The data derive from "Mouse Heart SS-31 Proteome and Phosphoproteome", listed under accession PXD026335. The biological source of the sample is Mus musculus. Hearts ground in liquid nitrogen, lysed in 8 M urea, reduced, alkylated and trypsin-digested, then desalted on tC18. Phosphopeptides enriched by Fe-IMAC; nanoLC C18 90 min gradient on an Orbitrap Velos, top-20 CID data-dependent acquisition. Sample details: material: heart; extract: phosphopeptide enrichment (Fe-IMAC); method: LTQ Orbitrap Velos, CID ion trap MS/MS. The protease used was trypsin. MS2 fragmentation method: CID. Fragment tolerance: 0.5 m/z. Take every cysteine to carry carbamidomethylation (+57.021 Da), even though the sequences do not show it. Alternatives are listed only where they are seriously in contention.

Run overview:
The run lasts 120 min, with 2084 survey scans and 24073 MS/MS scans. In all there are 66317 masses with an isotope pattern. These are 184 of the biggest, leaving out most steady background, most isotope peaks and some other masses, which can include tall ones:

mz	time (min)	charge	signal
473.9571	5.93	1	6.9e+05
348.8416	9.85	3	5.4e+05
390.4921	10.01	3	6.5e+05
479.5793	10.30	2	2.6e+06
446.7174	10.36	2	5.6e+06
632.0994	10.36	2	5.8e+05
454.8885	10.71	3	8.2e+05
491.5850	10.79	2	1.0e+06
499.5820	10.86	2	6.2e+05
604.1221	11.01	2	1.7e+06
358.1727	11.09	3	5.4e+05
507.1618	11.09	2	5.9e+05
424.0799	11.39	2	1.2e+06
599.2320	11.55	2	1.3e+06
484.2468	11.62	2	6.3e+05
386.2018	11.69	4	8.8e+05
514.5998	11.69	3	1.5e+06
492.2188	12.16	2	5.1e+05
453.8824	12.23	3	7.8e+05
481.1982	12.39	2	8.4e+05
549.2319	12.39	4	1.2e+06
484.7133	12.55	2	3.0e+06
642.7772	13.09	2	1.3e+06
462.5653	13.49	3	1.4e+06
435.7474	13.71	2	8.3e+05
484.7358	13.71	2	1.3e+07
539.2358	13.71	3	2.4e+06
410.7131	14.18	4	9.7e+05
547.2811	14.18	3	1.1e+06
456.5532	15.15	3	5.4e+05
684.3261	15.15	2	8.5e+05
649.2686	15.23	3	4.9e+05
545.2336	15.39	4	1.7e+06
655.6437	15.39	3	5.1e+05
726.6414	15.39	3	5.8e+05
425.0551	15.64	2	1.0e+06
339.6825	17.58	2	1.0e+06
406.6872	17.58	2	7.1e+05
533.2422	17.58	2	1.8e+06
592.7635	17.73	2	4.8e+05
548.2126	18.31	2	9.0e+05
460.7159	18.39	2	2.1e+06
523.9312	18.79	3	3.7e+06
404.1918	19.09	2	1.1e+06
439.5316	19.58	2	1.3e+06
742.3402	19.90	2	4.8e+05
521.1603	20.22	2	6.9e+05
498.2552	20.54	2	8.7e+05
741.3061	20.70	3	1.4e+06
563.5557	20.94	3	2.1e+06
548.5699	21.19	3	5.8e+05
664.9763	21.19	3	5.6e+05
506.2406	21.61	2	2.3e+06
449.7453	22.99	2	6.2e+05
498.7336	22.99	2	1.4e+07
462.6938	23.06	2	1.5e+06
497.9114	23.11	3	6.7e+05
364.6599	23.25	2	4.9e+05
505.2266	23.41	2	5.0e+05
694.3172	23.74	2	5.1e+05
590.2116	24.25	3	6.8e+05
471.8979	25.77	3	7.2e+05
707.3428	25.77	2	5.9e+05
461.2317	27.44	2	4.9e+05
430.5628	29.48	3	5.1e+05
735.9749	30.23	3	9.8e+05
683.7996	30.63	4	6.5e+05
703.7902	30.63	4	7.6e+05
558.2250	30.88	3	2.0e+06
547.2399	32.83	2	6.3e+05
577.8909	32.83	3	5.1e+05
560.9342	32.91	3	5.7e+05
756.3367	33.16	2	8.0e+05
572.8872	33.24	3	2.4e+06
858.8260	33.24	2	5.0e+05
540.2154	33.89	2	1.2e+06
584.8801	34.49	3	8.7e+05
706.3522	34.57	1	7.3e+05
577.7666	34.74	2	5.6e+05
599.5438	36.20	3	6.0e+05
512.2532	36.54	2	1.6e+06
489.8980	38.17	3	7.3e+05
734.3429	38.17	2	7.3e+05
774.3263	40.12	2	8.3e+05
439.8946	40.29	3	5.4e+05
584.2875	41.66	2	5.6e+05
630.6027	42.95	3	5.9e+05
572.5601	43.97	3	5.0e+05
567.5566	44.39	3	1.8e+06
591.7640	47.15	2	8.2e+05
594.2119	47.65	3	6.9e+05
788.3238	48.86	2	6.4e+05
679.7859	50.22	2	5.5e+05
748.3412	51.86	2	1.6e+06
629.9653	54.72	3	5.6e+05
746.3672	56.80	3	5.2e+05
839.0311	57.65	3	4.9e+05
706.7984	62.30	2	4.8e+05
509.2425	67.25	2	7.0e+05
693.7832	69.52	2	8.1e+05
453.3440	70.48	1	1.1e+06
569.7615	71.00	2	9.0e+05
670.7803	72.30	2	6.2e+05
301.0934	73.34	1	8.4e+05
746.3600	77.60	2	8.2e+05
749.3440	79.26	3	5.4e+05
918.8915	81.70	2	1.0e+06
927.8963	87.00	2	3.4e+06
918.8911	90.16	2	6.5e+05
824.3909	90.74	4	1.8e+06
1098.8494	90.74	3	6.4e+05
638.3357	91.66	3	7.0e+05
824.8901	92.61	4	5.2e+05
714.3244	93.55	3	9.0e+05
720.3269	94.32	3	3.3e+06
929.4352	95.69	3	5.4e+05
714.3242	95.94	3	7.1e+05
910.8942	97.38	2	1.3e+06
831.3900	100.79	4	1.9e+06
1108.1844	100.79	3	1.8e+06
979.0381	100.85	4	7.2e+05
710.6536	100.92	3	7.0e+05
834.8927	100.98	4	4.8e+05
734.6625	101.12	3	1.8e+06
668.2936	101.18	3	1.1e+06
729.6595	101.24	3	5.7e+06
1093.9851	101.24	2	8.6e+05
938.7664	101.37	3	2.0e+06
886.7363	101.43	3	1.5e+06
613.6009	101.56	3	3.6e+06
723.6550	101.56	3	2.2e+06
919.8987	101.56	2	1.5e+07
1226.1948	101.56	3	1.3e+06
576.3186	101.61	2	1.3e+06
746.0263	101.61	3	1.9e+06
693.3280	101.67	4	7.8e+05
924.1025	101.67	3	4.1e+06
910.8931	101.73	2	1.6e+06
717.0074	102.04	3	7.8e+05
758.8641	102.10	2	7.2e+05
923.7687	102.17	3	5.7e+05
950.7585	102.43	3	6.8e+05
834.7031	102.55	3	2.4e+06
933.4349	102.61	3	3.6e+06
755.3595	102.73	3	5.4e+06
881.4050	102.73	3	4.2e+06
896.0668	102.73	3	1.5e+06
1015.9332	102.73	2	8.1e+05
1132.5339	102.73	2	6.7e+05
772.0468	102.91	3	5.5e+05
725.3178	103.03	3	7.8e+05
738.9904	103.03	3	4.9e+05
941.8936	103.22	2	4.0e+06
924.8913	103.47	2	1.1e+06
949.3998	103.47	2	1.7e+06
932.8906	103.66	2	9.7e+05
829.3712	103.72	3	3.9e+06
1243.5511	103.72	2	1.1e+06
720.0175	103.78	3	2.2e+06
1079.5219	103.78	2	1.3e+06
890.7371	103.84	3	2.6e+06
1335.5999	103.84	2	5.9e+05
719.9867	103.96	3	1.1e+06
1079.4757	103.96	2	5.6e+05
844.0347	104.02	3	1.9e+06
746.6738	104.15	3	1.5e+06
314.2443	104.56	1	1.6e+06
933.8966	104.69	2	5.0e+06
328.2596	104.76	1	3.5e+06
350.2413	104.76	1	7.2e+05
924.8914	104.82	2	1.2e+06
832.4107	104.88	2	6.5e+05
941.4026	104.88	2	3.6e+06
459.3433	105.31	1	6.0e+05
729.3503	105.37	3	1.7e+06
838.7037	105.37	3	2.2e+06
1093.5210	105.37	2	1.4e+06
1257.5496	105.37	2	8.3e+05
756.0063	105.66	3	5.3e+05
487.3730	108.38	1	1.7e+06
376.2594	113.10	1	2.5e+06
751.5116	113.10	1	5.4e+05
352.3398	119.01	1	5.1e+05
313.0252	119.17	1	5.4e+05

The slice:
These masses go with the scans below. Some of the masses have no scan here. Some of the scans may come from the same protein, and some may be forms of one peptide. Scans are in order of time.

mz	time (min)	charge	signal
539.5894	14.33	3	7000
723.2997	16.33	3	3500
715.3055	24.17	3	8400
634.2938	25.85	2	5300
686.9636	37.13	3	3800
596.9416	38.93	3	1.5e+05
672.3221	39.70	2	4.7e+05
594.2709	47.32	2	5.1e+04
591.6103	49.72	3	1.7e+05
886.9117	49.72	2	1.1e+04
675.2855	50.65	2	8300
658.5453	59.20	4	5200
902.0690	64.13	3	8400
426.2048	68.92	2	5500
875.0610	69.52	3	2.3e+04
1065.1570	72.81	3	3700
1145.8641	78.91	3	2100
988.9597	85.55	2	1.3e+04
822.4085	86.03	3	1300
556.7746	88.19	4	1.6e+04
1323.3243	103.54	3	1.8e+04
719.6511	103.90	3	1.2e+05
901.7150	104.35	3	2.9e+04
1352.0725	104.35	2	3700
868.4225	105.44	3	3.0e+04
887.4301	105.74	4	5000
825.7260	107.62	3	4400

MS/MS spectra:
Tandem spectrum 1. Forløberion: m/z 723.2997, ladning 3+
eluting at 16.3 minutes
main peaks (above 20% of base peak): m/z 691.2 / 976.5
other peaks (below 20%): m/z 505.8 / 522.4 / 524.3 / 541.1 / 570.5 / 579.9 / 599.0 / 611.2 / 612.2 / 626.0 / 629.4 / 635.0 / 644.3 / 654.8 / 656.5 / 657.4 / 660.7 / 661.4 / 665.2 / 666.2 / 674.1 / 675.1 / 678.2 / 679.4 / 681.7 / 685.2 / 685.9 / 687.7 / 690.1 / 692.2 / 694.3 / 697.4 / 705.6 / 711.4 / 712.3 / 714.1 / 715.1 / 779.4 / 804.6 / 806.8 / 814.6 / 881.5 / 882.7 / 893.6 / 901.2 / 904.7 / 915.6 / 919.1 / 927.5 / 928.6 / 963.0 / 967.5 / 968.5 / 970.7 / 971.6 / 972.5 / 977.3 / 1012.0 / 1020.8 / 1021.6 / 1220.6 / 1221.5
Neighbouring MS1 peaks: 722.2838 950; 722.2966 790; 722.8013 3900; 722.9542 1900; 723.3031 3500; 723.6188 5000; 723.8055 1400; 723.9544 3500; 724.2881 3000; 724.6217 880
Best hit: unassigned

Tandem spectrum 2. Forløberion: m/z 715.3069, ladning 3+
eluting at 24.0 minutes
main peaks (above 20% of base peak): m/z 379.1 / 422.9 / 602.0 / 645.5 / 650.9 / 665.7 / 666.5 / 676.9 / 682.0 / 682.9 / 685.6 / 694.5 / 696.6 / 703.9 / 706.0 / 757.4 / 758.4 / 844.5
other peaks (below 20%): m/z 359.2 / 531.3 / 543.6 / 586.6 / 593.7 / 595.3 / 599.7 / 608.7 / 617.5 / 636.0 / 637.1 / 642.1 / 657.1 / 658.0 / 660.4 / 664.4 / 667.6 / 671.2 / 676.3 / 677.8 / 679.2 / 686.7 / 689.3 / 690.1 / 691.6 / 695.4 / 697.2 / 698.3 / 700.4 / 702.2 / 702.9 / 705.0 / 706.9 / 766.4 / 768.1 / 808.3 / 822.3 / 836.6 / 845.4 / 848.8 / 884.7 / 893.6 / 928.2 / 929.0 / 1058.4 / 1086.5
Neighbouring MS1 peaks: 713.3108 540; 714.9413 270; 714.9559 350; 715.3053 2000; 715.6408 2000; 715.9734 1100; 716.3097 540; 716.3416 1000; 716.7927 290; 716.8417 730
Best hit: RAAS(+79.97)DGQYENQSPEATSPR
Certainty: 95%
From: Tensin-1 (Tns1, E9Q0S6)
Fragment matches: 359.2: y3, 531.3: y5, 660.4: y6, 757.4: y7, 844.5: y8, 422.9: y8²⁺, 1086.5: y10, 608.7: y11²⁺, 690.1: y12²⁺, 766.4: b7, 1058.4: b9, 650.9: b11²⁺, 694.5: b12²⁺, 893.6: b16²⁺, 602.0: b11-H3PO4²⁺, 645.5: b12-H3PO4²⁺, 682.9: prec-H3PO4³⁺, 758.4: y7 13C, 845.4: y8 13C

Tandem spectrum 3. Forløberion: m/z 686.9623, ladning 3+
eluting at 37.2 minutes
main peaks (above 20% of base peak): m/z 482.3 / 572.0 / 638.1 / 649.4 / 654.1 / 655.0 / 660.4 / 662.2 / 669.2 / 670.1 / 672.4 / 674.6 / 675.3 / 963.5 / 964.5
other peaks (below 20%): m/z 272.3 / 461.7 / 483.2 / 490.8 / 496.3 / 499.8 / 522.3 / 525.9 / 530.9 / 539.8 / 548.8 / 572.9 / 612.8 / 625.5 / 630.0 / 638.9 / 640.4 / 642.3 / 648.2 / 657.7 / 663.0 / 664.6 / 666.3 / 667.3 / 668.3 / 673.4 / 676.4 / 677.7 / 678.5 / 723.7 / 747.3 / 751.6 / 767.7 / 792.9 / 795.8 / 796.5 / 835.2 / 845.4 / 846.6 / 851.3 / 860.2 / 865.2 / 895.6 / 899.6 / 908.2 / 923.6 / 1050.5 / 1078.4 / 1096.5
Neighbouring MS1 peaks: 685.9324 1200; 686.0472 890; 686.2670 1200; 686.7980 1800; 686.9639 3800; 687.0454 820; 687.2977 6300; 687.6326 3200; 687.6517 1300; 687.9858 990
Best hit: NRS(+79.97)PNGESSSPDSGYLSPK
Certainty: 80%
Other contenders: NRSPNGES(+79.97)SSPDSGYLSPK (15%)
Positional isomers that this scan does not fully resolve.
From: Palladin (Palld, Q9ET54)
Fragment matches under the best match: 664.6: y6, 751.6: y7, 963.5: y9, 482.3: y9²⁺, 1050.5: y10, 525.9: y10²⁺, 612.8: y12²⁺, 835.2: b7, 461.7: b8²⁺, 1096.5: b10, 548.8: b10²⁺, 865.2: b16²⁺, 496.3: b9-H2O²⁺, 1078.4: b10-H2O, 499.8: b10-H3PO4²⁺, 539.8: b10-H2O²⁺, 649.4: b5 or b13-H3PO4²⁺, 677.7: y13²⁺ or b14-H3PO4²⁺, 964.5: y9 13C

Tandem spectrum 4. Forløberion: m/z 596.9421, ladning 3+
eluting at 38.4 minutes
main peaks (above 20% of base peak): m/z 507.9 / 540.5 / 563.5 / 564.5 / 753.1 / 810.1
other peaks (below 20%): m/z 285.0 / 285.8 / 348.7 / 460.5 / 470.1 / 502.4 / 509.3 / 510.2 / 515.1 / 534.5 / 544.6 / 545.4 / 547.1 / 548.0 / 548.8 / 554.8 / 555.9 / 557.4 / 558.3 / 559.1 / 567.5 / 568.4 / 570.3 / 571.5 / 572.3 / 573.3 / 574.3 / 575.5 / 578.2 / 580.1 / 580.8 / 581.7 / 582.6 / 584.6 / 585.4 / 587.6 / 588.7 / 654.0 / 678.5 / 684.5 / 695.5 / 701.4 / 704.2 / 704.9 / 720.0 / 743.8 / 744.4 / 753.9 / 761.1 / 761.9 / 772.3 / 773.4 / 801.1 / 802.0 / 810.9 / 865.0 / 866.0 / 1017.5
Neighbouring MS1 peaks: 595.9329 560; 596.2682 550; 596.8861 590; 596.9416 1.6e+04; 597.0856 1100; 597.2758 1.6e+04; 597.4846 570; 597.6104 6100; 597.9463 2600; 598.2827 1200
Best hit: AVNPTM(+15.99)AAPGS(+79.97)PSLSHR
Certainty: 85%
Other contenders: AVNPTM(+15.99)AAPGSPSLS(+79.97)HR (5%)
Positional isomers that this scan does not fully resolve.
From: Tensin-1 (Tns1, E9Q0S6)
Fragment matches under the best match: 1017.5: y9, 509.3: y9²⁺, 753.1: y14²⁺, 810.1: y15²⁺, 540.5: y15³⁺, 285.0: b3, 701.4: b7, 772.3: b8, 761.1: y15-H3PO4²⁺, 507.9: y15-H3PO4³⁺, 704.2: y13²⁺ or y14-H3PO4²⁺, 564.5: prec-H3PO4³⁺, 773.4: b8 13C

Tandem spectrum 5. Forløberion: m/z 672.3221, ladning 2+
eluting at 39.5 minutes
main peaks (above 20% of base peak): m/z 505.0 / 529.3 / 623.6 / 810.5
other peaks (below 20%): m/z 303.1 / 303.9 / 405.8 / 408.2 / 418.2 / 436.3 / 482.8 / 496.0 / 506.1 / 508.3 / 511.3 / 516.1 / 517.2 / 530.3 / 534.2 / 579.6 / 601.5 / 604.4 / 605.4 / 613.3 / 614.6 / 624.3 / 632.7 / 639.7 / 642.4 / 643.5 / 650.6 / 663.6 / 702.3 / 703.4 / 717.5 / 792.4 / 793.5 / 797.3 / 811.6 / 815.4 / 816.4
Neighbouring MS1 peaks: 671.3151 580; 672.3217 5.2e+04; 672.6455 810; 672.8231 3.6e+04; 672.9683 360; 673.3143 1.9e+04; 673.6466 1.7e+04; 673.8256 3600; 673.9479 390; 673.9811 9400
Best hit: (-17.03)-QGS(+79.97)PTPALPEKR
Certainty: 85%
Other contenders: (-17.03)-QGSPT(+79.97)PALPEKR (5%)
Positional isomers that this scan does not fully resolve.
From: Tensin-1 (Tns1, E9Q0S6)
Fragment matches under the best match: 303.1: y2, 529.3: y4, 642.4: y5, 810.5: y7, 405.8: y7²⁺, 505.0: y9²⁺, 534.2: b5, 702.3: b7, 815.4: b8, 436.3: b5-H3PO4, 516.1: b5-H2O, 604.4: b7-H3PO4, 717.5: b8-H3PO4, 623.6: prec-H3PO4²⁺, 663.6: prec-H2O²⁺, 530.3: y4 13C, 643.5: y5 13C, 703.4: b7 13C, 811.6: y7 13C, 816.4: b8 13C

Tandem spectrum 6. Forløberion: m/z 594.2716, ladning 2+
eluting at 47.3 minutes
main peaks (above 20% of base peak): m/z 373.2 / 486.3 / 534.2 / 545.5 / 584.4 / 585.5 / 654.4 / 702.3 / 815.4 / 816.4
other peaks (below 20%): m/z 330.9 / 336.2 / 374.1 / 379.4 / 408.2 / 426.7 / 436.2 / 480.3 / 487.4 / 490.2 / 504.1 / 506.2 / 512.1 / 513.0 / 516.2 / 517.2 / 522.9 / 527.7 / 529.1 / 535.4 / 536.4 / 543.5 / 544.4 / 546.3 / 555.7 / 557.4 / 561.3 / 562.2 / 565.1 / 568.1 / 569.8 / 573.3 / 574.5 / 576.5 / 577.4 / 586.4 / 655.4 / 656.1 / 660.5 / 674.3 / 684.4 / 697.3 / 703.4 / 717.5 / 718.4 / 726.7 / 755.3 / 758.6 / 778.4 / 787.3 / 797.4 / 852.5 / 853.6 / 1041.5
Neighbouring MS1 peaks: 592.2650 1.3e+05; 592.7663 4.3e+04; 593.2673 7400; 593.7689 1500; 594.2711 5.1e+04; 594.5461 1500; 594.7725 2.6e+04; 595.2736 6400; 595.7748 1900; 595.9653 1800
Relative to scan 5, the neutral mass is about 156.10 Da lighter. Shared peaks include scan 5's b5, b7 and b8. Shifted by that mass, divided by the ion's charge: scan 5's y4 to 373.2 (y3 here), y5 to 486.3 (y4 here), y7 to 654.4 (y6 here), y9²⁺ to 426.7 (y8²⁺ here).
Best hit: (-17.03)-QGS(+79.97)PTPALPEK
Certainty: 98%
From: Tensin-1 (Tns1, E9Q0S6)
Fragment matches: 373.2: y3, 486.3: y4, 654.4: y6, 426.7: y8²⁺, 534.2: b5, 702.3: b7, 815.4: b8, 1041.5: b10, 436.2: b5-H3PO4, 516.2: b5-H2O, 717.5: b8-H3PO4, 797.4: b8-H2O, 787.3: a8, 545.5: prec-H3PO4²⁺, 585.5: prec-H2O²⁺, 374.1: y3 13C, 487.4: y4 13C, 655.4: y6 13C, 703.4: b7 13C, 718.4: b8-H3PO4 13C, 816.4: b8 13C

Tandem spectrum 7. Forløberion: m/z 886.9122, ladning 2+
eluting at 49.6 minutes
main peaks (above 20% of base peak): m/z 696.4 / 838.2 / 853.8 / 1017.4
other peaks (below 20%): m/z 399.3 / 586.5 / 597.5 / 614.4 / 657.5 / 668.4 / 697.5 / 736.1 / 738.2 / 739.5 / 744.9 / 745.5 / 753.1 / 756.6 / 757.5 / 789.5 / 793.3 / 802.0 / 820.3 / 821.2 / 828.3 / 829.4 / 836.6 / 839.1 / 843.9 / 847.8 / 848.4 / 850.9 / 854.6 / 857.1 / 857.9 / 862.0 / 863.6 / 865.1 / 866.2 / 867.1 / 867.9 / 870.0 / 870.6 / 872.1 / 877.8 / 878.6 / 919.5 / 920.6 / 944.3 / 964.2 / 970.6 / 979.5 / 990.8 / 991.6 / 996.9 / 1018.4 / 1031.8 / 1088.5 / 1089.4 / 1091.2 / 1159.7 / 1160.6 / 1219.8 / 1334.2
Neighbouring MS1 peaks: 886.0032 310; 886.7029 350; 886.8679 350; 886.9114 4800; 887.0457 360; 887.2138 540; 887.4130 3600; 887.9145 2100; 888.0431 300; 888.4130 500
Best hit: AVNPTMAAPGS(+79.97)PSLSHR
Certainty: 95%
From: Tensin-1 (Tns1, E9Q0S6)
Fragment matches: 399.3: y3, 696.4: y6, 863.6: y7, 1017.4: y9, 1088.5: y10, 1159.7: y11, 614.4: b6, 756.6: b8, 853.8: b9, 919.5: y9-H3PO4, 668.4: b7-NH3, 739.5: b8-NH3, 836.6: b9-NH3, 979.5: b11-H3PO4, 586.5: a6, 657.5: a7, 838.2: prec-H3PO4²⁺, 697.5: y6 13C, 757.5: b8 13C, 1018.4: y9 13C, 1160.6: y11 13C

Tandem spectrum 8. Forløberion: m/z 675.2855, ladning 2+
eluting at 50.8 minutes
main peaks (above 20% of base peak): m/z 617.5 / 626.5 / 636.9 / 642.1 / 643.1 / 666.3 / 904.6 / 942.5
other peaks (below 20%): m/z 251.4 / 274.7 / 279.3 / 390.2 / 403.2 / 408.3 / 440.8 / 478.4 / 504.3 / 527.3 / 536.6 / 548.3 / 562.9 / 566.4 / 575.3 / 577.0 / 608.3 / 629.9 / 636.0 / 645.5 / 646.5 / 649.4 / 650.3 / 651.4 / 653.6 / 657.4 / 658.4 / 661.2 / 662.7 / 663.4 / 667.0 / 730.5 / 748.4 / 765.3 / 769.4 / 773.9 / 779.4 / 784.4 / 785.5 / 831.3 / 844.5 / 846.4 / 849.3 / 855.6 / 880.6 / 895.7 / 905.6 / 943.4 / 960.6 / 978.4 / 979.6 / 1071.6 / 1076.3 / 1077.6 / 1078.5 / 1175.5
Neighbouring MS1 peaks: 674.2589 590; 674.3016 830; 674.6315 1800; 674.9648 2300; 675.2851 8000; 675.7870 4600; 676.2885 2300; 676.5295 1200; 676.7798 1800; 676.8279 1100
Best hit: DYESAS(+79.97)LTEVR
Certainty: 98%
From: Alpha-actinin-2 (Actn2, Q9JI91)
Fragment matches: 403.2: y3, 504.3: y4, 617.5: y5, 784.4: y6, 855.6: y7, 942.5: y8, 1071.6: y9, 536.6: y9²⁺, 279.3: b2, 408.3: b3, 566.4: b5, 846.4: b7, 1076.3: b9, 1175.5: b10, 844.5: y8-H3PO4, 390.2: b3-H2O, 548.3: b5-H2O, 748.4: b7-H3PO4, 849.3: b8-H3PO4, 978.4: b9-H3PO4, 1077.6: b10-H3PO4, 626.5: prec-H3PO4²⁺, 666.3: prec-H2O²⁺, 785.5: y6 13C, 943.4: y8 13C, 979.6: b9-H3PO4 13C

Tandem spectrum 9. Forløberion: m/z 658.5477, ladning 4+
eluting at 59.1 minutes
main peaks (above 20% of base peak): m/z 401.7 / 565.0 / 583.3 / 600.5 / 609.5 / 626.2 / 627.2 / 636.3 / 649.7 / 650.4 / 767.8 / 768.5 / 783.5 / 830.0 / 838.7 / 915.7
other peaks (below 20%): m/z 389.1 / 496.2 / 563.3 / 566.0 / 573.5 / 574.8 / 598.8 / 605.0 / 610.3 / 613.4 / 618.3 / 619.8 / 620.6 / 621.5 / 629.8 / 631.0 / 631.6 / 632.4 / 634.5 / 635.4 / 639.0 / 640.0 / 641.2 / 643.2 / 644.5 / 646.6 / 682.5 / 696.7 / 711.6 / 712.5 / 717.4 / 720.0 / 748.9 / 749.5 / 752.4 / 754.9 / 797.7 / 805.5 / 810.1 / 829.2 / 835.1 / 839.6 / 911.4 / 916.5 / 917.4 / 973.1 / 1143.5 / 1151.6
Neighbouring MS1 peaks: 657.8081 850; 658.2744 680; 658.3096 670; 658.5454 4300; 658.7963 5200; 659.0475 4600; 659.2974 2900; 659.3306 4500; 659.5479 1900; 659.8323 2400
Best hit: (+27.99)-VNKECCHGDLLECADDRAELAK
Certainty: 75%
From: Albumin (Alb, P07724), if the peptide is right
Fragment matches: 401.7: y7²⁺, 752.4: y13²⁺, 810.1: y14²⁺, 838.7: y15²⁺, 565.0: b9²⁺, 915.7: b15²⁺, 973.1: b16²⁺, 641.2: b5-H2O

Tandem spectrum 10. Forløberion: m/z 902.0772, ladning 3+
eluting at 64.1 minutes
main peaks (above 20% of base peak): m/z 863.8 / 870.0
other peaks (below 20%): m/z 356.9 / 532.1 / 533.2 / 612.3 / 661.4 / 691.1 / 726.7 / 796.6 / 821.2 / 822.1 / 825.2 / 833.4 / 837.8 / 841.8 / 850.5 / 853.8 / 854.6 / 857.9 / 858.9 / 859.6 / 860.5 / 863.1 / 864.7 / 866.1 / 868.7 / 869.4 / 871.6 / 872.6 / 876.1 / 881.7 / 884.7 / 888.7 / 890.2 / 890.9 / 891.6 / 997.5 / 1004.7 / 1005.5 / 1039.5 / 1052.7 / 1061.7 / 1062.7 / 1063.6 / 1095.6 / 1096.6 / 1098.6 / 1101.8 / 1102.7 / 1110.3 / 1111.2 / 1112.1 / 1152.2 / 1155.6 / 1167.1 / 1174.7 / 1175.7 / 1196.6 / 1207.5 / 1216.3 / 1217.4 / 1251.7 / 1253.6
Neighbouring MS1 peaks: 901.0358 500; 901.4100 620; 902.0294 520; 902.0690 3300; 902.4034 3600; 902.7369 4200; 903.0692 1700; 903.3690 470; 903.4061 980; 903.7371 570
Best hit: (+42.01)-SNLKPDVEHCTGAGTGS(+79.97)PLEEEVR
Certainty: 90%
From: RNA-binding protein with multiple splicing 2 (Rbpms2, Q8VC52)
Fragment matches: 661.4: y5, 871.6: y7, 1095.6: y9, 1196.6: y10, 1253.6: y11, 1004.7: y18²⁺, 796.6: b7, 1062.7: b9, 1216.3: b22²⁺, 997.5: y9-H3PO4, 1155.6: y11-H3PO4, 1061.7: y20-H3PO4²⁺, 868.7: b17-H3PO4²⁺, 1167.1: b22-H3PO4²⁺, 872.6: y7 13C, 1063.6: b9 13C

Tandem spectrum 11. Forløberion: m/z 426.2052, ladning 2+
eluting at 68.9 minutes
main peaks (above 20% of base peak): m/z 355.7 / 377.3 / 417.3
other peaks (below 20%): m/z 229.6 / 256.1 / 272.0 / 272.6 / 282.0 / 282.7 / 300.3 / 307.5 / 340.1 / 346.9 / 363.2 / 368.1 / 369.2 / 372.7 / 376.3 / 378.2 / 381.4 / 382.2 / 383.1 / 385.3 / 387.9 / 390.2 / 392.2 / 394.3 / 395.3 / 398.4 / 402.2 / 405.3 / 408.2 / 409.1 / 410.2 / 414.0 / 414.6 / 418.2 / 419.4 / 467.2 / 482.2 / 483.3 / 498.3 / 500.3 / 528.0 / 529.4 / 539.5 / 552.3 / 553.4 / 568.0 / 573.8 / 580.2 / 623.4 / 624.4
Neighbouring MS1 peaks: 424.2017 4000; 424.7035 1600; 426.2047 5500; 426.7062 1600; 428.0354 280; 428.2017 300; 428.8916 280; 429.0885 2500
Best hit: DLAS(+79.97)LPR
Certainty: 95%
From: Uncharacterized protein (Gm19929, Q3UVT6)
Fragment matches: 385.3: y3, 552.3: y4, 623.4: y5, 300.3: b3, 467.2: b4, 580.2: b5, 369.2: b4-H3PO4, 482.2: b5-H3PO4, 377.3: prec-H3PO4²⁺, 417.3: prec-H2O²⁺, 483.3: b5-H3PO4 13C, 553.4: y4 13C, 624.4: y5 13C

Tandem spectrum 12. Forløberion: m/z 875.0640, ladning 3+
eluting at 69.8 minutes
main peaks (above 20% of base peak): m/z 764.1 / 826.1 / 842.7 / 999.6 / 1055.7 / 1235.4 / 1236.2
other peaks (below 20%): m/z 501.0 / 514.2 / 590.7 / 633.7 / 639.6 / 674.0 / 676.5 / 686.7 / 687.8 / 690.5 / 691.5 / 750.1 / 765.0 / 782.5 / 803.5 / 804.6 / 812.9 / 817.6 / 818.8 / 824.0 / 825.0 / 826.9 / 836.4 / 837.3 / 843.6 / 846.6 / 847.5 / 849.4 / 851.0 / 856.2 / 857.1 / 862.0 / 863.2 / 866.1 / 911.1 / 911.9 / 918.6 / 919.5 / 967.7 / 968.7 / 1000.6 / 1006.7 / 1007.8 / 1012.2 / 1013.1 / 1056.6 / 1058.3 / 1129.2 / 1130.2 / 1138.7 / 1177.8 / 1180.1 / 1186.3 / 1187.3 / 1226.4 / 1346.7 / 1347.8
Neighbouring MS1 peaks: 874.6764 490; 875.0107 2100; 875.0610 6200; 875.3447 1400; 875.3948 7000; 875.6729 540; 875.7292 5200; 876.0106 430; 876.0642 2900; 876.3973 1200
Best hit: GPPDFSSDEEREPT(+79.97)PVLGSGASVGR
Certainty: 99%
From: Lamina-associated polypeptide 2, isoforms beta/delta/epsilon/gamma (Tmpo, Q61029)
Fragment matches: 690.5: y8, 999.6: y11, 639.6: y13²⁺, 846.6: y16²⁺, 1012.2: y19²⁺, 1055.7: y20²⁺, 1129.2: y21²⁺, 1235.4: y23²⁺, 824.0: y23³⁺, 514.2: b5, 1346.7: b12, 674.0: b12²⁺, 967.7: b17²⁺, 1006.7: y20-H3PO4²⁺, 764.1: b14-H3PO4²⁺, 918.6: b17-H3PO4²⁺, 803.5: y9 or b8, 1186.3: y23-H3PO4²⁺ or y22²⁺, 842.7: prec-H3PO4³⁺, 691.5: y8 13C, 1000.6: y11 13C, 1347.8: b12 13C

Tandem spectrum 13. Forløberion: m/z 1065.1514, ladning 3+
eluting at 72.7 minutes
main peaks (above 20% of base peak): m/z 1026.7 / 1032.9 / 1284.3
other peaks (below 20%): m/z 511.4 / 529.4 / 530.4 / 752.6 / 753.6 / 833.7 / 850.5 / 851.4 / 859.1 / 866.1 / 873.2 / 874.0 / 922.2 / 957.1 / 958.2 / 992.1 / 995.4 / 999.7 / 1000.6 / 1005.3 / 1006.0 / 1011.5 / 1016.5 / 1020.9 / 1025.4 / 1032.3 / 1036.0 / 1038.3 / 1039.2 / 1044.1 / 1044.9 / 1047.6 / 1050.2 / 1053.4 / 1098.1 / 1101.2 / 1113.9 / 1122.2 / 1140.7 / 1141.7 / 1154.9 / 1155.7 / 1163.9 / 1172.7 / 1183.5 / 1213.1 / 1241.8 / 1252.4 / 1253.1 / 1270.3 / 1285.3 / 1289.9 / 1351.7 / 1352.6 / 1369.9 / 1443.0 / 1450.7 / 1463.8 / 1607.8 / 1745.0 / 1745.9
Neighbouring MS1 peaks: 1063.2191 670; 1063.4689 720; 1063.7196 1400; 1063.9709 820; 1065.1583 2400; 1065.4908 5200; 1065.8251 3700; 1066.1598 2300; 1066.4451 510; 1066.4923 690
Best hit: (-17.03)-QVM(+15.99)GPSGPGFHGNVVSGHPASAATTPGS(+79.97)PSLGR
Certainty: 80%
Other contenders: (-17.03)-QVM(+15.99)GPSGPGFHGNVVSGHPASAATTPGSPS(+79.97)LGR (5%)
Positional isomers that this scan does not fully resolve.
From: Tensin-1 (Tns1, E9Q0S6)
Fragment matches under the best match: 529.4: y5, 850.5: y8, 1463.8: b15, 1607.8: b17, 1745.0: b18, 873.2: b18²⁺, 957.1: b20²⁺, 1036.0: b22²⁺, 1122.2: b24²⁺, 1172.7: b25²⁺, 511.4: y5-H2O, 752.6: y8-H3PO4, 1351.7: y15-H3PO4, 1369.9: y30-H3PO4²⁺, 1284.3: b28-H3PO4²⁺, 1183.5: y13-H3PO4 or y24-H2O²⁺, 1032.9: prec-H3PO4³⁺, 530.4: y5 13C, 753.6: y8-H3PO4 13C, 851.4: y8 13C, 1745.9: b18 13C

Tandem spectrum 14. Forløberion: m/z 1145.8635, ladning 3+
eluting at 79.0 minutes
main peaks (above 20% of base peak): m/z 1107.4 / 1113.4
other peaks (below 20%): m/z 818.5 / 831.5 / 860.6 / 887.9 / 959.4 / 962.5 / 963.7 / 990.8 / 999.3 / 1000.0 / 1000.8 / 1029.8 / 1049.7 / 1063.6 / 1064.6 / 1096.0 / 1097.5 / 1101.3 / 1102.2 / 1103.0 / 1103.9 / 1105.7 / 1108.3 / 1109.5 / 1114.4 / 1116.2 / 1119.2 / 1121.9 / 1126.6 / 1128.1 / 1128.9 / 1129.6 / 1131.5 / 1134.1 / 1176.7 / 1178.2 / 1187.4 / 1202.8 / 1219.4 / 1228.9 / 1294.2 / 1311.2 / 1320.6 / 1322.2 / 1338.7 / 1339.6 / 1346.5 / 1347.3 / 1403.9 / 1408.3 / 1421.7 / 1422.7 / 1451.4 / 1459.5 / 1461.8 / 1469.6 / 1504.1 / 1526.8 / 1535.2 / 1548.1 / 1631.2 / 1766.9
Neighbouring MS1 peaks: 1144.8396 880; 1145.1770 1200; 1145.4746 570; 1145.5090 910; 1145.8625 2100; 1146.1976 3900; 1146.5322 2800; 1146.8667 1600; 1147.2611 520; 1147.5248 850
Best hit: ARS(+79.97)SFDSSTAENHSLSGSLTGSLTGSTLSSASPR
Certainty: 30%
Other contenders: ARSS(+79.97)FDSSTAENHSLSGSLTGSLTGSTLSSASPR (25%); ARSSFDSS(+79.97)TAENHSLSGSLTGSLTGSTLSSASPR (10%); ARSSFDS(+79.97)STAENHSLSGSLTGSLTGSTLSSASPR (5%)
Positional isomers that this scan does not fully resolve.
From: 5'-AMP-activated protein kinase catalytic subunit alpha-2 (Prkaa2, Q8BRK8), if the peptide is right
Fragment matches under the best match: 818.5: y8, 962.5: y10, 1063.6: y11, 1176.7: y12, 1320.6: y14, 1421.7: y15, 1219.4: b11, 1631.2: b33²⁺, 1311.2: b27-H3PO4²⁺, 1113.4: prec-H3PO4³⁺, 1064.6: y11 13C

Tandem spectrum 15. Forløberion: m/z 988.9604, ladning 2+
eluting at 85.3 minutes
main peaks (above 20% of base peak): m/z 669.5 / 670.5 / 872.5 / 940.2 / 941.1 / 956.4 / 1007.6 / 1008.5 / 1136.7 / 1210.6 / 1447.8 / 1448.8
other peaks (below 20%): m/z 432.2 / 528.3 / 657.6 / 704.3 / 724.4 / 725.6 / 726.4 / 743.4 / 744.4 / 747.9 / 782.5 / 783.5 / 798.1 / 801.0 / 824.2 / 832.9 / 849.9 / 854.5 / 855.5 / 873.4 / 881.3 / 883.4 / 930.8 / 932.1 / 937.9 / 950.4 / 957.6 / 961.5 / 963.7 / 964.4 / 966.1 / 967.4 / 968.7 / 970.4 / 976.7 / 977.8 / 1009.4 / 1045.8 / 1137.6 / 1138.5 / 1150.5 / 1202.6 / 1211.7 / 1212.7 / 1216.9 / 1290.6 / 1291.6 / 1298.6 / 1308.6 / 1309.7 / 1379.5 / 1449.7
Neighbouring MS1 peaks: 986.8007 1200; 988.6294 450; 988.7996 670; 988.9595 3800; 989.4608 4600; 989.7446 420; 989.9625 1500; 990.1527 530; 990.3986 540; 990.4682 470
Best hit: S(+79.97)QSFPDVEPQLPQAPTR
Certainty: 50%
Other contenders: SQS(+79.97)FPDVEPQLPQAPTR (35%)
Positional isomers that this scan does not fully resolve.
From: Tensin-1 (Tns1, E9Q0S6)
Fragment matches under the best match: 669.5: y6, 782.5: y7, 1007.6: y9, 1136.7: y10, 1447.8: y13, 798.1: y14²⁺, 970.4: b8, 1308.6: b11, 432.2: b4-H3PO4, 743.4: b7-H3PO4, 824.2: b7-NH3, 872.5: b8-H3PO4, 1210.6: b11-H3PO4, 1290.6: b11-H2O, 1291.6: b11-NH3, 940.2: prec-H3PO4²⁺, 670.5: y6 13C, 744.4: b7-H3PO4 13C, 873.4: b8-H3PO4 13C, 1008.5: y9 13C, 1137.6: y10 13C, 1211.7: b11-H3PO4 13C, 1309.7: b11 13C, 1448.8: y13 13C

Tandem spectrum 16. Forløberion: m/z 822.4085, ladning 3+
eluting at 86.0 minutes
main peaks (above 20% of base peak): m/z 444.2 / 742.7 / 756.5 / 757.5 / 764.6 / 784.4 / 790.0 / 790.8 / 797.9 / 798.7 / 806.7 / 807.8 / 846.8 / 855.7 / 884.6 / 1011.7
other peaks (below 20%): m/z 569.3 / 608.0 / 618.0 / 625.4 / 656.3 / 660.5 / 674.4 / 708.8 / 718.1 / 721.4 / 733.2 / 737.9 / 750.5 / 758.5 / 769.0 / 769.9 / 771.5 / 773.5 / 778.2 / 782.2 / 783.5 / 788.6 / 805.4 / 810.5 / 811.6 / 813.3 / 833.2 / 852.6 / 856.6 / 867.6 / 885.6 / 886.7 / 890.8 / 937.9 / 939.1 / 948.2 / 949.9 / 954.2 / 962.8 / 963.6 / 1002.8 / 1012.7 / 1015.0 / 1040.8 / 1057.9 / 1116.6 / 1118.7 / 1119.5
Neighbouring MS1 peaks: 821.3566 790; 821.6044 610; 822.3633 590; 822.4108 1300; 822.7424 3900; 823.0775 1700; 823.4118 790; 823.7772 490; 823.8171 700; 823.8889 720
Best hit: AIS(+79.97)SEGARPAVDLSFQPSQPLSK
Certainty: 50%
Other contenders: AISS(+79.97)EGARPAVDLSFQPSQPLSK (50%)
Positional isomers that this scan does not fully resolve.
From: Tuberin (Tsc2, Q61037)
Fragment matches under the best match: 444.2: y4, 756.5: y7, 884.6: y8, 1118.7: y10, 949.9: y18²⁺, 1057.9: y20²⁺, 625.4: b6, 852.6: b8, 1119.5: b11, 618.0: b12²⁺, 718.1: b14²⁺, 855.7: b16²⁺, 1011.7: b19²⁺, 1116.6: b21²⁺, 742.7: b15-H3PO4²⁺, 806.7: b16-H3PO4²⁺, 962.8: b19-H3PO4²⁺, 790.0: prec-H3PO4³⁺, 757.5: y7 13C

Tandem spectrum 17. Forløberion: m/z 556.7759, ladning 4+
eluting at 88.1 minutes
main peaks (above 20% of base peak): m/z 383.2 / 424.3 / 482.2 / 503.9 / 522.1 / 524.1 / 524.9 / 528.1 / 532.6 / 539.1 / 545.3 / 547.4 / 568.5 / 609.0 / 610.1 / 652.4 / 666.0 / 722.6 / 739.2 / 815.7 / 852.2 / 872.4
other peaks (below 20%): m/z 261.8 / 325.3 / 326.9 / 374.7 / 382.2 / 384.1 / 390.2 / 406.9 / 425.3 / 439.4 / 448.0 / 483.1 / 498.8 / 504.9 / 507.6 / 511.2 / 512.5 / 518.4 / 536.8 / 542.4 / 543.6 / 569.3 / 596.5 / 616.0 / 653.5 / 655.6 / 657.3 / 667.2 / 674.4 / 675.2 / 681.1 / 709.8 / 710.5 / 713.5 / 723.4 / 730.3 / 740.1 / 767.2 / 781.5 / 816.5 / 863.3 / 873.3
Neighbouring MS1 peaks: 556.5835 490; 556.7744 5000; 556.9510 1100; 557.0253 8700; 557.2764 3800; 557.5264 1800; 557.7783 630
Best hit: PS(+79.97)RTPEEEPLNLEGLVAHR
Certainty: 55%
Other contenders: PSRT(+79.97)PEEEPLNLEGLVAHR (45%)
Positional isomers that this scan does not fully resolve.
From: Tensin-1 (Tns1, E9Q0S6)
Fragment matches under the best match: 383.2: y3, 482.2: y4, 652.4: y6, 326.9: y6²⁺, 781.5: y7, 610.1: y11²⁺, 674.4: y12²⁺, 739.2: y13²⁺, 852.2: y15²⁺, 568.5: y15³⁺, 522.1: b4, 439.4: b7²⁺, 609.0: b10²⁺, 666.0: b11²⁺, 722.6: b12²⁺, 815.7: b14²⁺, 390.2: b7-H3PO4²⁺, 374.7: b6²⁺ or y10³⁺, 872.4: b16-H3PO4²⁺ or b15²⁺, 532.6: prec-H3PO4⁴⁺, 384.1: y3 13C, 483.1: y4 13C, 653.5: y6 13C

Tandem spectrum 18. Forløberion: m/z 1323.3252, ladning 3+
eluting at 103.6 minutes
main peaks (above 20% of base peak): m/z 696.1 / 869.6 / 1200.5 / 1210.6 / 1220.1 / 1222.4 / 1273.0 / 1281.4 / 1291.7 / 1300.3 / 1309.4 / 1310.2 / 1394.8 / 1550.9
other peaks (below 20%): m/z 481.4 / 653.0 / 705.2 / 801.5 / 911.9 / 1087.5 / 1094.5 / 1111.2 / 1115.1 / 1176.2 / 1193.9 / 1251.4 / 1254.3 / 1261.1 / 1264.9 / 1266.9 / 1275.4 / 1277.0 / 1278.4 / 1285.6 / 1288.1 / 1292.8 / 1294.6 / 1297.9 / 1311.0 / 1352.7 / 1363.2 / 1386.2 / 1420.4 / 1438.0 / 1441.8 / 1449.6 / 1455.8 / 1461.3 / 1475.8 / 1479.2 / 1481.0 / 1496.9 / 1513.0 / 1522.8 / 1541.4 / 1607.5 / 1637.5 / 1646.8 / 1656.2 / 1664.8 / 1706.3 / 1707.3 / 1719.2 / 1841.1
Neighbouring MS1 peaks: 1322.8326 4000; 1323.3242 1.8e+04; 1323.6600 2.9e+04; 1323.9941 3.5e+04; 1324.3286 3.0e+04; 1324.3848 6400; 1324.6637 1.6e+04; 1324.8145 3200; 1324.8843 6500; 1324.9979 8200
Best hit: (-17.03)-QFIAAQNLGPASGLPTPTSSPSSSSLPSPLS(+79.97)PTPRPFGR
Certainty: 25%
Other contenders: (-17.03)-QFIAAQNLGPASGLPTPTSSPSSSSLPSPLSPT(+79.97)PRPFGR (10%); (-17.03)-QFIAAQNLGPASGLPTPTSS(+79.97)PSSSSLPSPLSPTPRPFGR (10%); (-17.03)-QFIAAQNLGPASGLPTPTSSPSSSSLPS(+79.97)PLSPTPRPFGR (5%)
Positional isomers that this scan does not fully resolve.
From: Palladin (Palld, Q9ET54), if the peptide is right
Fragment matches under the best match: 653.0: y11²⁺, 1111.2: y21²⁺, 1210.6: y23²⁺, 1309.4: y25²⁺, 1176.2: y35³⁺, 869.6: b8, 1646.8: b17, 1300.3: y25-H2O²⁺, 1541.4: y31-H2O²⁺, 1094.5: y9 or b11, 1438.0: y28²⁺ or b30²⁺

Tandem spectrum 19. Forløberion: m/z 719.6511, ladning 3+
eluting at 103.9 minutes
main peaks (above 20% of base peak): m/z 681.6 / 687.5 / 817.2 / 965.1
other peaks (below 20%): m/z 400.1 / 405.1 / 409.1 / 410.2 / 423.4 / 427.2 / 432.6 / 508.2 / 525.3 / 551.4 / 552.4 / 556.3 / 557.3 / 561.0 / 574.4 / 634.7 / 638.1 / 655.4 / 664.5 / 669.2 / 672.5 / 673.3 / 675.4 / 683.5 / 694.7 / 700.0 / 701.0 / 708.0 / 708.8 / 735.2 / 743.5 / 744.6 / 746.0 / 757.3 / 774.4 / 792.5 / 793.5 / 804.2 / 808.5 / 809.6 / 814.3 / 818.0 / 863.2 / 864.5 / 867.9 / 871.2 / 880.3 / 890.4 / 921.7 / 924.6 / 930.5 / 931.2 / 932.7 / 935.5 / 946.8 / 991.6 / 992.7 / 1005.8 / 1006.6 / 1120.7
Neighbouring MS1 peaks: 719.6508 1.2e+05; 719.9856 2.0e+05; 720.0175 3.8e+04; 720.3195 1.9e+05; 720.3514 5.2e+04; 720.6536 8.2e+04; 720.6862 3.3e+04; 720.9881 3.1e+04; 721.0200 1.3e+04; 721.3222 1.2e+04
Best hit: GSS(+79.97)NVFSMFEQAQIQEFK
Certainty: 60%
Other contenders: GS(+79.97)SNVFSMFEQAQIQEFK (40%)
Positional isomers that this scan does not fully resolve.
From: Myosin regulatory light chain 2, atrial isoform (Myl7, Q9QVP4)
Fragment matches under the best match: 423.4: y3, 551.4: y4, 664.5: y5, 991.6: y8, 1120.7: y9, 561.0: y9²⁺, 700.0: y11²⁺, 743.5: y12²⁺, 817.2: y13²⁺, 525.3: b5, 672.5: b6, 890.4: b8, 409.1: b4-NH3, 427.2: b5-H3PO4, 508.2: b5-NH3, 574.4: b6-H3PO4, 634.7: y10²⁺ or b12-H3PO4²⁺, 792.5: y6 or b8-H3PO4, 552.4: y4 13C, 673.3: b6 13C

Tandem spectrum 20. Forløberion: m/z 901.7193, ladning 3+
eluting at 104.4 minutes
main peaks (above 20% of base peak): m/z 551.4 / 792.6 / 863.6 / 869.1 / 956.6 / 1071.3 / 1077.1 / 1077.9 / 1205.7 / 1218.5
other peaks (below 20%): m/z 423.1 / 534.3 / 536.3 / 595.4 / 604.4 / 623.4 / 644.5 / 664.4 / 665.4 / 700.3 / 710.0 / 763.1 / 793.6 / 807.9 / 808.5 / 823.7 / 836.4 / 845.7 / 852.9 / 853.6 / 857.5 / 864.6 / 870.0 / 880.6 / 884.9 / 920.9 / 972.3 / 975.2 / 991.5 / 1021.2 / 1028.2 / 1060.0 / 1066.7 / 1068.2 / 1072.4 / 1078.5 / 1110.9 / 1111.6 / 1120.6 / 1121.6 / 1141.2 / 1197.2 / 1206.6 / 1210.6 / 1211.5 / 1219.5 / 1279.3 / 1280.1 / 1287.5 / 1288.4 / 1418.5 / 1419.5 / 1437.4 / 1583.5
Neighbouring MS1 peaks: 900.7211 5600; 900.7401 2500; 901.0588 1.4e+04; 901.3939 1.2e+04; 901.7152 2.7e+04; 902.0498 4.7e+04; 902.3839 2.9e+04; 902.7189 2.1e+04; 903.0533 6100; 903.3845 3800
Best hit: (-17.03)-QAQRGS(+79.97)S(+79.97)NVFSMFEQAQIQEFK
Certainty: 98%
From: Myosin regulatory light chain 2, atrial isoform (Myl7, Q9QVP4)
Fragment matches: 423.1: y3, 551.4: y4, 664.4: y5, 863.6: y7, 991.5: y8, 1120.6: y9, 700.3: y11²⁺, 972.3: b8, 1071.3: b9, 536.3: b9²⁺, 1218.5: b10, 1583.5: b13, 920.9: b15²⁺, 956.6: b16²⁺, 1077.1: b18²⁺, 1141.2: b19²⁺, 1205.7: b20²⁺, 1279.3: b21²⁺, 534.3: y4-NH3, 604.4: b11-H3PO4²⁺, 644.5: b11-H2O²⁺, 1418.5: b12-H2O, 710.0: b12-H2O²⁺, 1028.2: b18-H3PO4²⁺, 1068.2: b18-H2O²⁺, 792.6: y6 or b13²⁺, 807.9: b14-H3PO4²⁺ or y13-H2O²⁺, 1287.5: b11-H2O or y21-H2O²⁺, 869.1: prec-H3PO4³⁺, 864.6: y7 13C, 1072.4: b9 13C, 1121.6: y9 13C, 1219.5: b10 13C, 1419.5: b12-H2O 13C

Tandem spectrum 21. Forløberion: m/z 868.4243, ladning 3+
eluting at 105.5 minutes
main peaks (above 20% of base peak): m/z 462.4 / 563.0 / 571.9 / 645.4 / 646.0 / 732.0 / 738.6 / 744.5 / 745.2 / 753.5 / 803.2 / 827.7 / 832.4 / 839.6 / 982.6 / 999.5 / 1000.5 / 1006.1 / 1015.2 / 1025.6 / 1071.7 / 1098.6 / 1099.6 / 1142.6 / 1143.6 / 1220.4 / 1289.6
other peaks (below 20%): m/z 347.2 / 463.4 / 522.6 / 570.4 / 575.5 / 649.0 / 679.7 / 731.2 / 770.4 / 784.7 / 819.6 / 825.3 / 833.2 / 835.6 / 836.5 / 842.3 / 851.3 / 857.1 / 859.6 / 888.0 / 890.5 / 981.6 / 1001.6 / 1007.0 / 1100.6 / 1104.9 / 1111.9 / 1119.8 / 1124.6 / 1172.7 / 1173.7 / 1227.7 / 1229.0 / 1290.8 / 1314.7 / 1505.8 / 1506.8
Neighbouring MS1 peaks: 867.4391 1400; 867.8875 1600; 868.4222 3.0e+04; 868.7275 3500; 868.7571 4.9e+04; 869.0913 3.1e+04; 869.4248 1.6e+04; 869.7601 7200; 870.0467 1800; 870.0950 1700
Best hit: (+27.99)-KVNAEGTVDTVFSEVCTYLDSLK
Certainty: 60%
From: Adenylate kinase isoenzyme 1 (Ak1, Q9R0Y5), if the peptide is right
Fragment matches: 347.2: y3, 462.4: y4, 575.5: y5, 738.6: y6, 839.6: y7, 999.5: y8, 1098.6: y9, 1227.7: y10, 1314.7: y11, 570.4: b5, 827.7: b8, 522.6: b10²⁺, 1142.6: b11, 571.9: b11²⁺, 1289.6: b12, 645.4: b12²⁺, 1505.8: b14, 753.5: b14²⁺, 803.2: b15²⁺, 1015.2: b18²⁺, 1071.7: b19²⁺, 1172.7: b21²⁺, 1229.0: b22²⁺, 981.6: y8-H2O, 982.6: y8-NH3, 649.0: y11-H2O²⁺, 1025.6: b10-H2O, 563.0: b11-H2O²⁺, 744.5: b14-H2O²⁺, 1006.1: b18-H2O²⁺, 1000.5: y8 13C, 1099.6: y9 13C, 1143.6: b11 13C, 1290.8: b12 13C, 1506.8: b14 13C

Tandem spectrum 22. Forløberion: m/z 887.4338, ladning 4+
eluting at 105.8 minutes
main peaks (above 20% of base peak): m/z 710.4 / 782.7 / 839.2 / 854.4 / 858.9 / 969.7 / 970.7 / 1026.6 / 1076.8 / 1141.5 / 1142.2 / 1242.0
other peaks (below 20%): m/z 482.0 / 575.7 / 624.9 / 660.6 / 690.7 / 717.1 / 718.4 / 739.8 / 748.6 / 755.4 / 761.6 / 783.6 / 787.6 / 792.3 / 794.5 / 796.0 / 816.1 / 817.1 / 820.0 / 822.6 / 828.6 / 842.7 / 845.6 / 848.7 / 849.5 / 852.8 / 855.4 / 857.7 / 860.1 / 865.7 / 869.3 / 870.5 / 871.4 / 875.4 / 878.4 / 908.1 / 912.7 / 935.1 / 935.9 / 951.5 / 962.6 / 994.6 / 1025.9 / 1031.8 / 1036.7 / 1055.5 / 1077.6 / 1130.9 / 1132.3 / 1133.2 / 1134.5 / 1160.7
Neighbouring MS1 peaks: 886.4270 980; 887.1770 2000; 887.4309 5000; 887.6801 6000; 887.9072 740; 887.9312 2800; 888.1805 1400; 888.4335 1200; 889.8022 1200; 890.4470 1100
Best hit: AAS(+79.97)QQEIEQSIETLNM(+15.99)LMLDLEPASAAAPLHK with an M+1 precursor
Certainty: 55%
Other contenders: AASQQEIEQS(+79.97)IETLNM(+15.99)LMLDLEPASAAAPLHK with an M+1 precursor (20%); AASQQEIEQS(+79.97)IETLNMLM(+15.99)LDLEPASAAAPLHK with an M+1 precursor (15%)
Positional isomers that this scan does not fully resolve.
From: Tensin-1 (Tns1, E9Q0S6)
Fragment matches under the best match: 794.5: y8, 962.6: y10, 482.0: y10²⁺, 660.6: y13²⁺, 717.1: y14²⁺, 839.2: y16²⁺, 912.7: y17²⁺, 969.7: y18²⁺, 1025.9: y19²⁺, 1076.8: y20²⁺, 1141.5: y21²⁺, 710.4: b7-H3PO4, 1134.5: b10-H2O

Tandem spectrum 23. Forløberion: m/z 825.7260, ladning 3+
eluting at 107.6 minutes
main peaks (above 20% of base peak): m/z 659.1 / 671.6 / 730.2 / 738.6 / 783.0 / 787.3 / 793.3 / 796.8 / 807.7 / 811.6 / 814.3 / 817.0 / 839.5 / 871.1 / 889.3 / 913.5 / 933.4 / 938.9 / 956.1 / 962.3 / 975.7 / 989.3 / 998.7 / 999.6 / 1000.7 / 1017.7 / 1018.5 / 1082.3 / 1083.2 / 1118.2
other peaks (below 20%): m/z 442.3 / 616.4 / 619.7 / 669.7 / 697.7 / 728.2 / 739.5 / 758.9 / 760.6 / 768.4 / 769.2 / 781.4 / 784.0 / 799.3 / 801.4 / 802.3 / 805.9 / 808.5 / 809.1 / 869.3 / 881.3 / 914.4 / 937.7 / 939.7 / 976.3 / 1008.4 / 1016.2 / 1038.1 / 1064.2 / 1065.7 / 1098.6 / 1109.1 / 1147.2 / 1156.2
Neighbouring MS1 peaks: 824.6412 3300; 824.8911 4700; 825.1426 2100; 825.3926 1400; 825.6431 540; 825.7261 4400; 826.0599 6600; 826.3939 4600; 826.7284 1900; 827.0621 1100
Best hit: (+27.99)-VNAEGTVDTVFSEVCTYLDSLK
Certainty: 85%
From: Adenylate kinase isoenzyme 1 (Ak1, Q9R0Y5)
Fragment matches: 738.6: y6, 839.5: y7, 999.6: y8, 1098.6: y9, 889.3: y15²⁺, 938.9: y16²⁺, 989.3: y17²⁺, 1017.7: y18²⁺, 1082.3: y19²⁺, 442.3: b4, 814.3: b8, 730.2: b14-H2O²⁺, 739.5: y6 13C, 1000.7: y8 13C

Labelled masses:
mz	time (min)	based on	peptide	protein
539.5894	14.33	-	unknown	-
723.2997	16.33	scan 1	unknown	-
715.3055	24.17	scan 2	RAAS(+79.97)DGQYENQSPEATSPR	Tns1
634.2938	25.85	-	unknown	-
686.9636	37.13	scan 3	NRS(+79.97)PNGESSSPDSGYLSPK (site uncertain)	Palld
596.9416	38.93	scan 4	AVNPTM(+15.99)AAPGS(+79.97)PSLSHR (site uncertain)	Tns1
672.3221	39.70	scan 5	(-17.03)-QGS(+79.97)PTPALPEKR (site uncertain)	Tns1
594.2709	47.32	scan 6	(-17.03)-QGS(+79.97)PTPALPEK	Tns1
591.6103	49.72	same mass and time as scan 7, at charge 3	AVNPTMAAPGS(+79.97)PSLSHR	Tns1
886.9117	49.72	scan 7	AVNPTMAAPGS(+79.97)PSLSHR	Tns1
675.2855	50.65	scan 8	DYESAS(+79.97)LTEVR	Actn2
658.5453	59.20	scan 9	(+27.99)-VNKECCHGDLLECADDRAELAK (uncertain)	Alb, if the peptide is right
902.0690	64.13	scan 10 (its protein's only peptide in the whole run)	(+42.01)-SNLKPDVEHCTGAGTGS(+79.97)PLEEEVR	Rbpms2 (rests on one peptide)
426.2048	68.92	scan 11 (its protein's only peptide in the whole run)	DLAS(+79.97)LPR	Uncharacterized protein (Q3UVT6) (rests on one peptide)
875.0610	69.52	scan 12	GPPDFSSDEEREPT(+79.97)PVLGSGASVGR	Tmpo
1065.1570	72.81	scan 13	(-17.03)-QVM(+15.99)GPSGPGFHGNVVSGHPASAATTPGS(+79.97)PSLGR (site uncertain)	Tns1
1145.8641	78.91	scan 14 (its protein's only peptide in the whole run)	ARS(+79.97)SFDSSTAENHSLSGSLTGSLTGSTLSSASPR (only a guess)	Prkaa2, if the peptide is right (rests on one peptide)
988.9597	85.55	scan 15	S(+79.97)QSFPDVEPQLPQAPTR (site uncertain)	Tns1
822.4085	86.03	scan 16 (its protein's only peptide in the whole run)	AIS(+79.97)SEGARPAVDLSFQPSQPLSK (site uncertain)	Tsc2 (rests on one peptide)
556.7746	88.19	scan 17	PS(+79.97)RTPEEEPLNLEGLVAHR (site uncertain)	Tns1
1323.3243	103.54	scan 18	(-17.03)-QFIAAQNLGPASGLPTPTSSPSSSSLPSPLS(+79.97)PTPRPFGR (only a guess)	Palld, if the peptide is right
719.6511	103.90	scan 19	GSS(+79.97)NVFSMFEQAQIQEFK (site uncertain)	Myl7
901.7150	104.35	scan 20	(-17.03)-QAQRGS(+79.97)S(+79.97)NVFSMFEQAQIQEFK	Myl7
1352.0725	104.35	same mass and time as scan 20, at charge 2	(-17.03)-QAQRGS(+79.97)S(+79.97)NVFSMFEQAQIQEFK	Myl7
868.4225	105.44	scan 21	(+27.99)-KVNAEGTVDTVFSEVCTYLDSLK (uncertain)	Ak1, if the peptide is right
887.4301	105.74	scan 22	AAS(+79.97)QQEIEQSIETLNM(+15.99)LMLDLEPASAAAPLHK with an M+1 precursor (site uncertain)	Tns1
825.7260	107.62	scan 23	(+27.99)-VNAEGTVDTVFSEVCTYLDSLK	Ak1

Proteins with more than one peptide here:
- Scans 2, 4, 5, 6, 7, 13, 15, 17 and 22: 8 peptides of Tensin-1 (Tns1, E9Q0S6). These scans cover residues 790-806, 865-896, 1012-1030, 1051-1069, 1353-1402 and 1533-1544 of its 1888 residues.
- Scans 19 and 20: 2 peptides of Myosin regulatory light chain 2, atrial isoform (Myl7, Q9QVP4). These scans cover residues 17-38 of its 175 residues.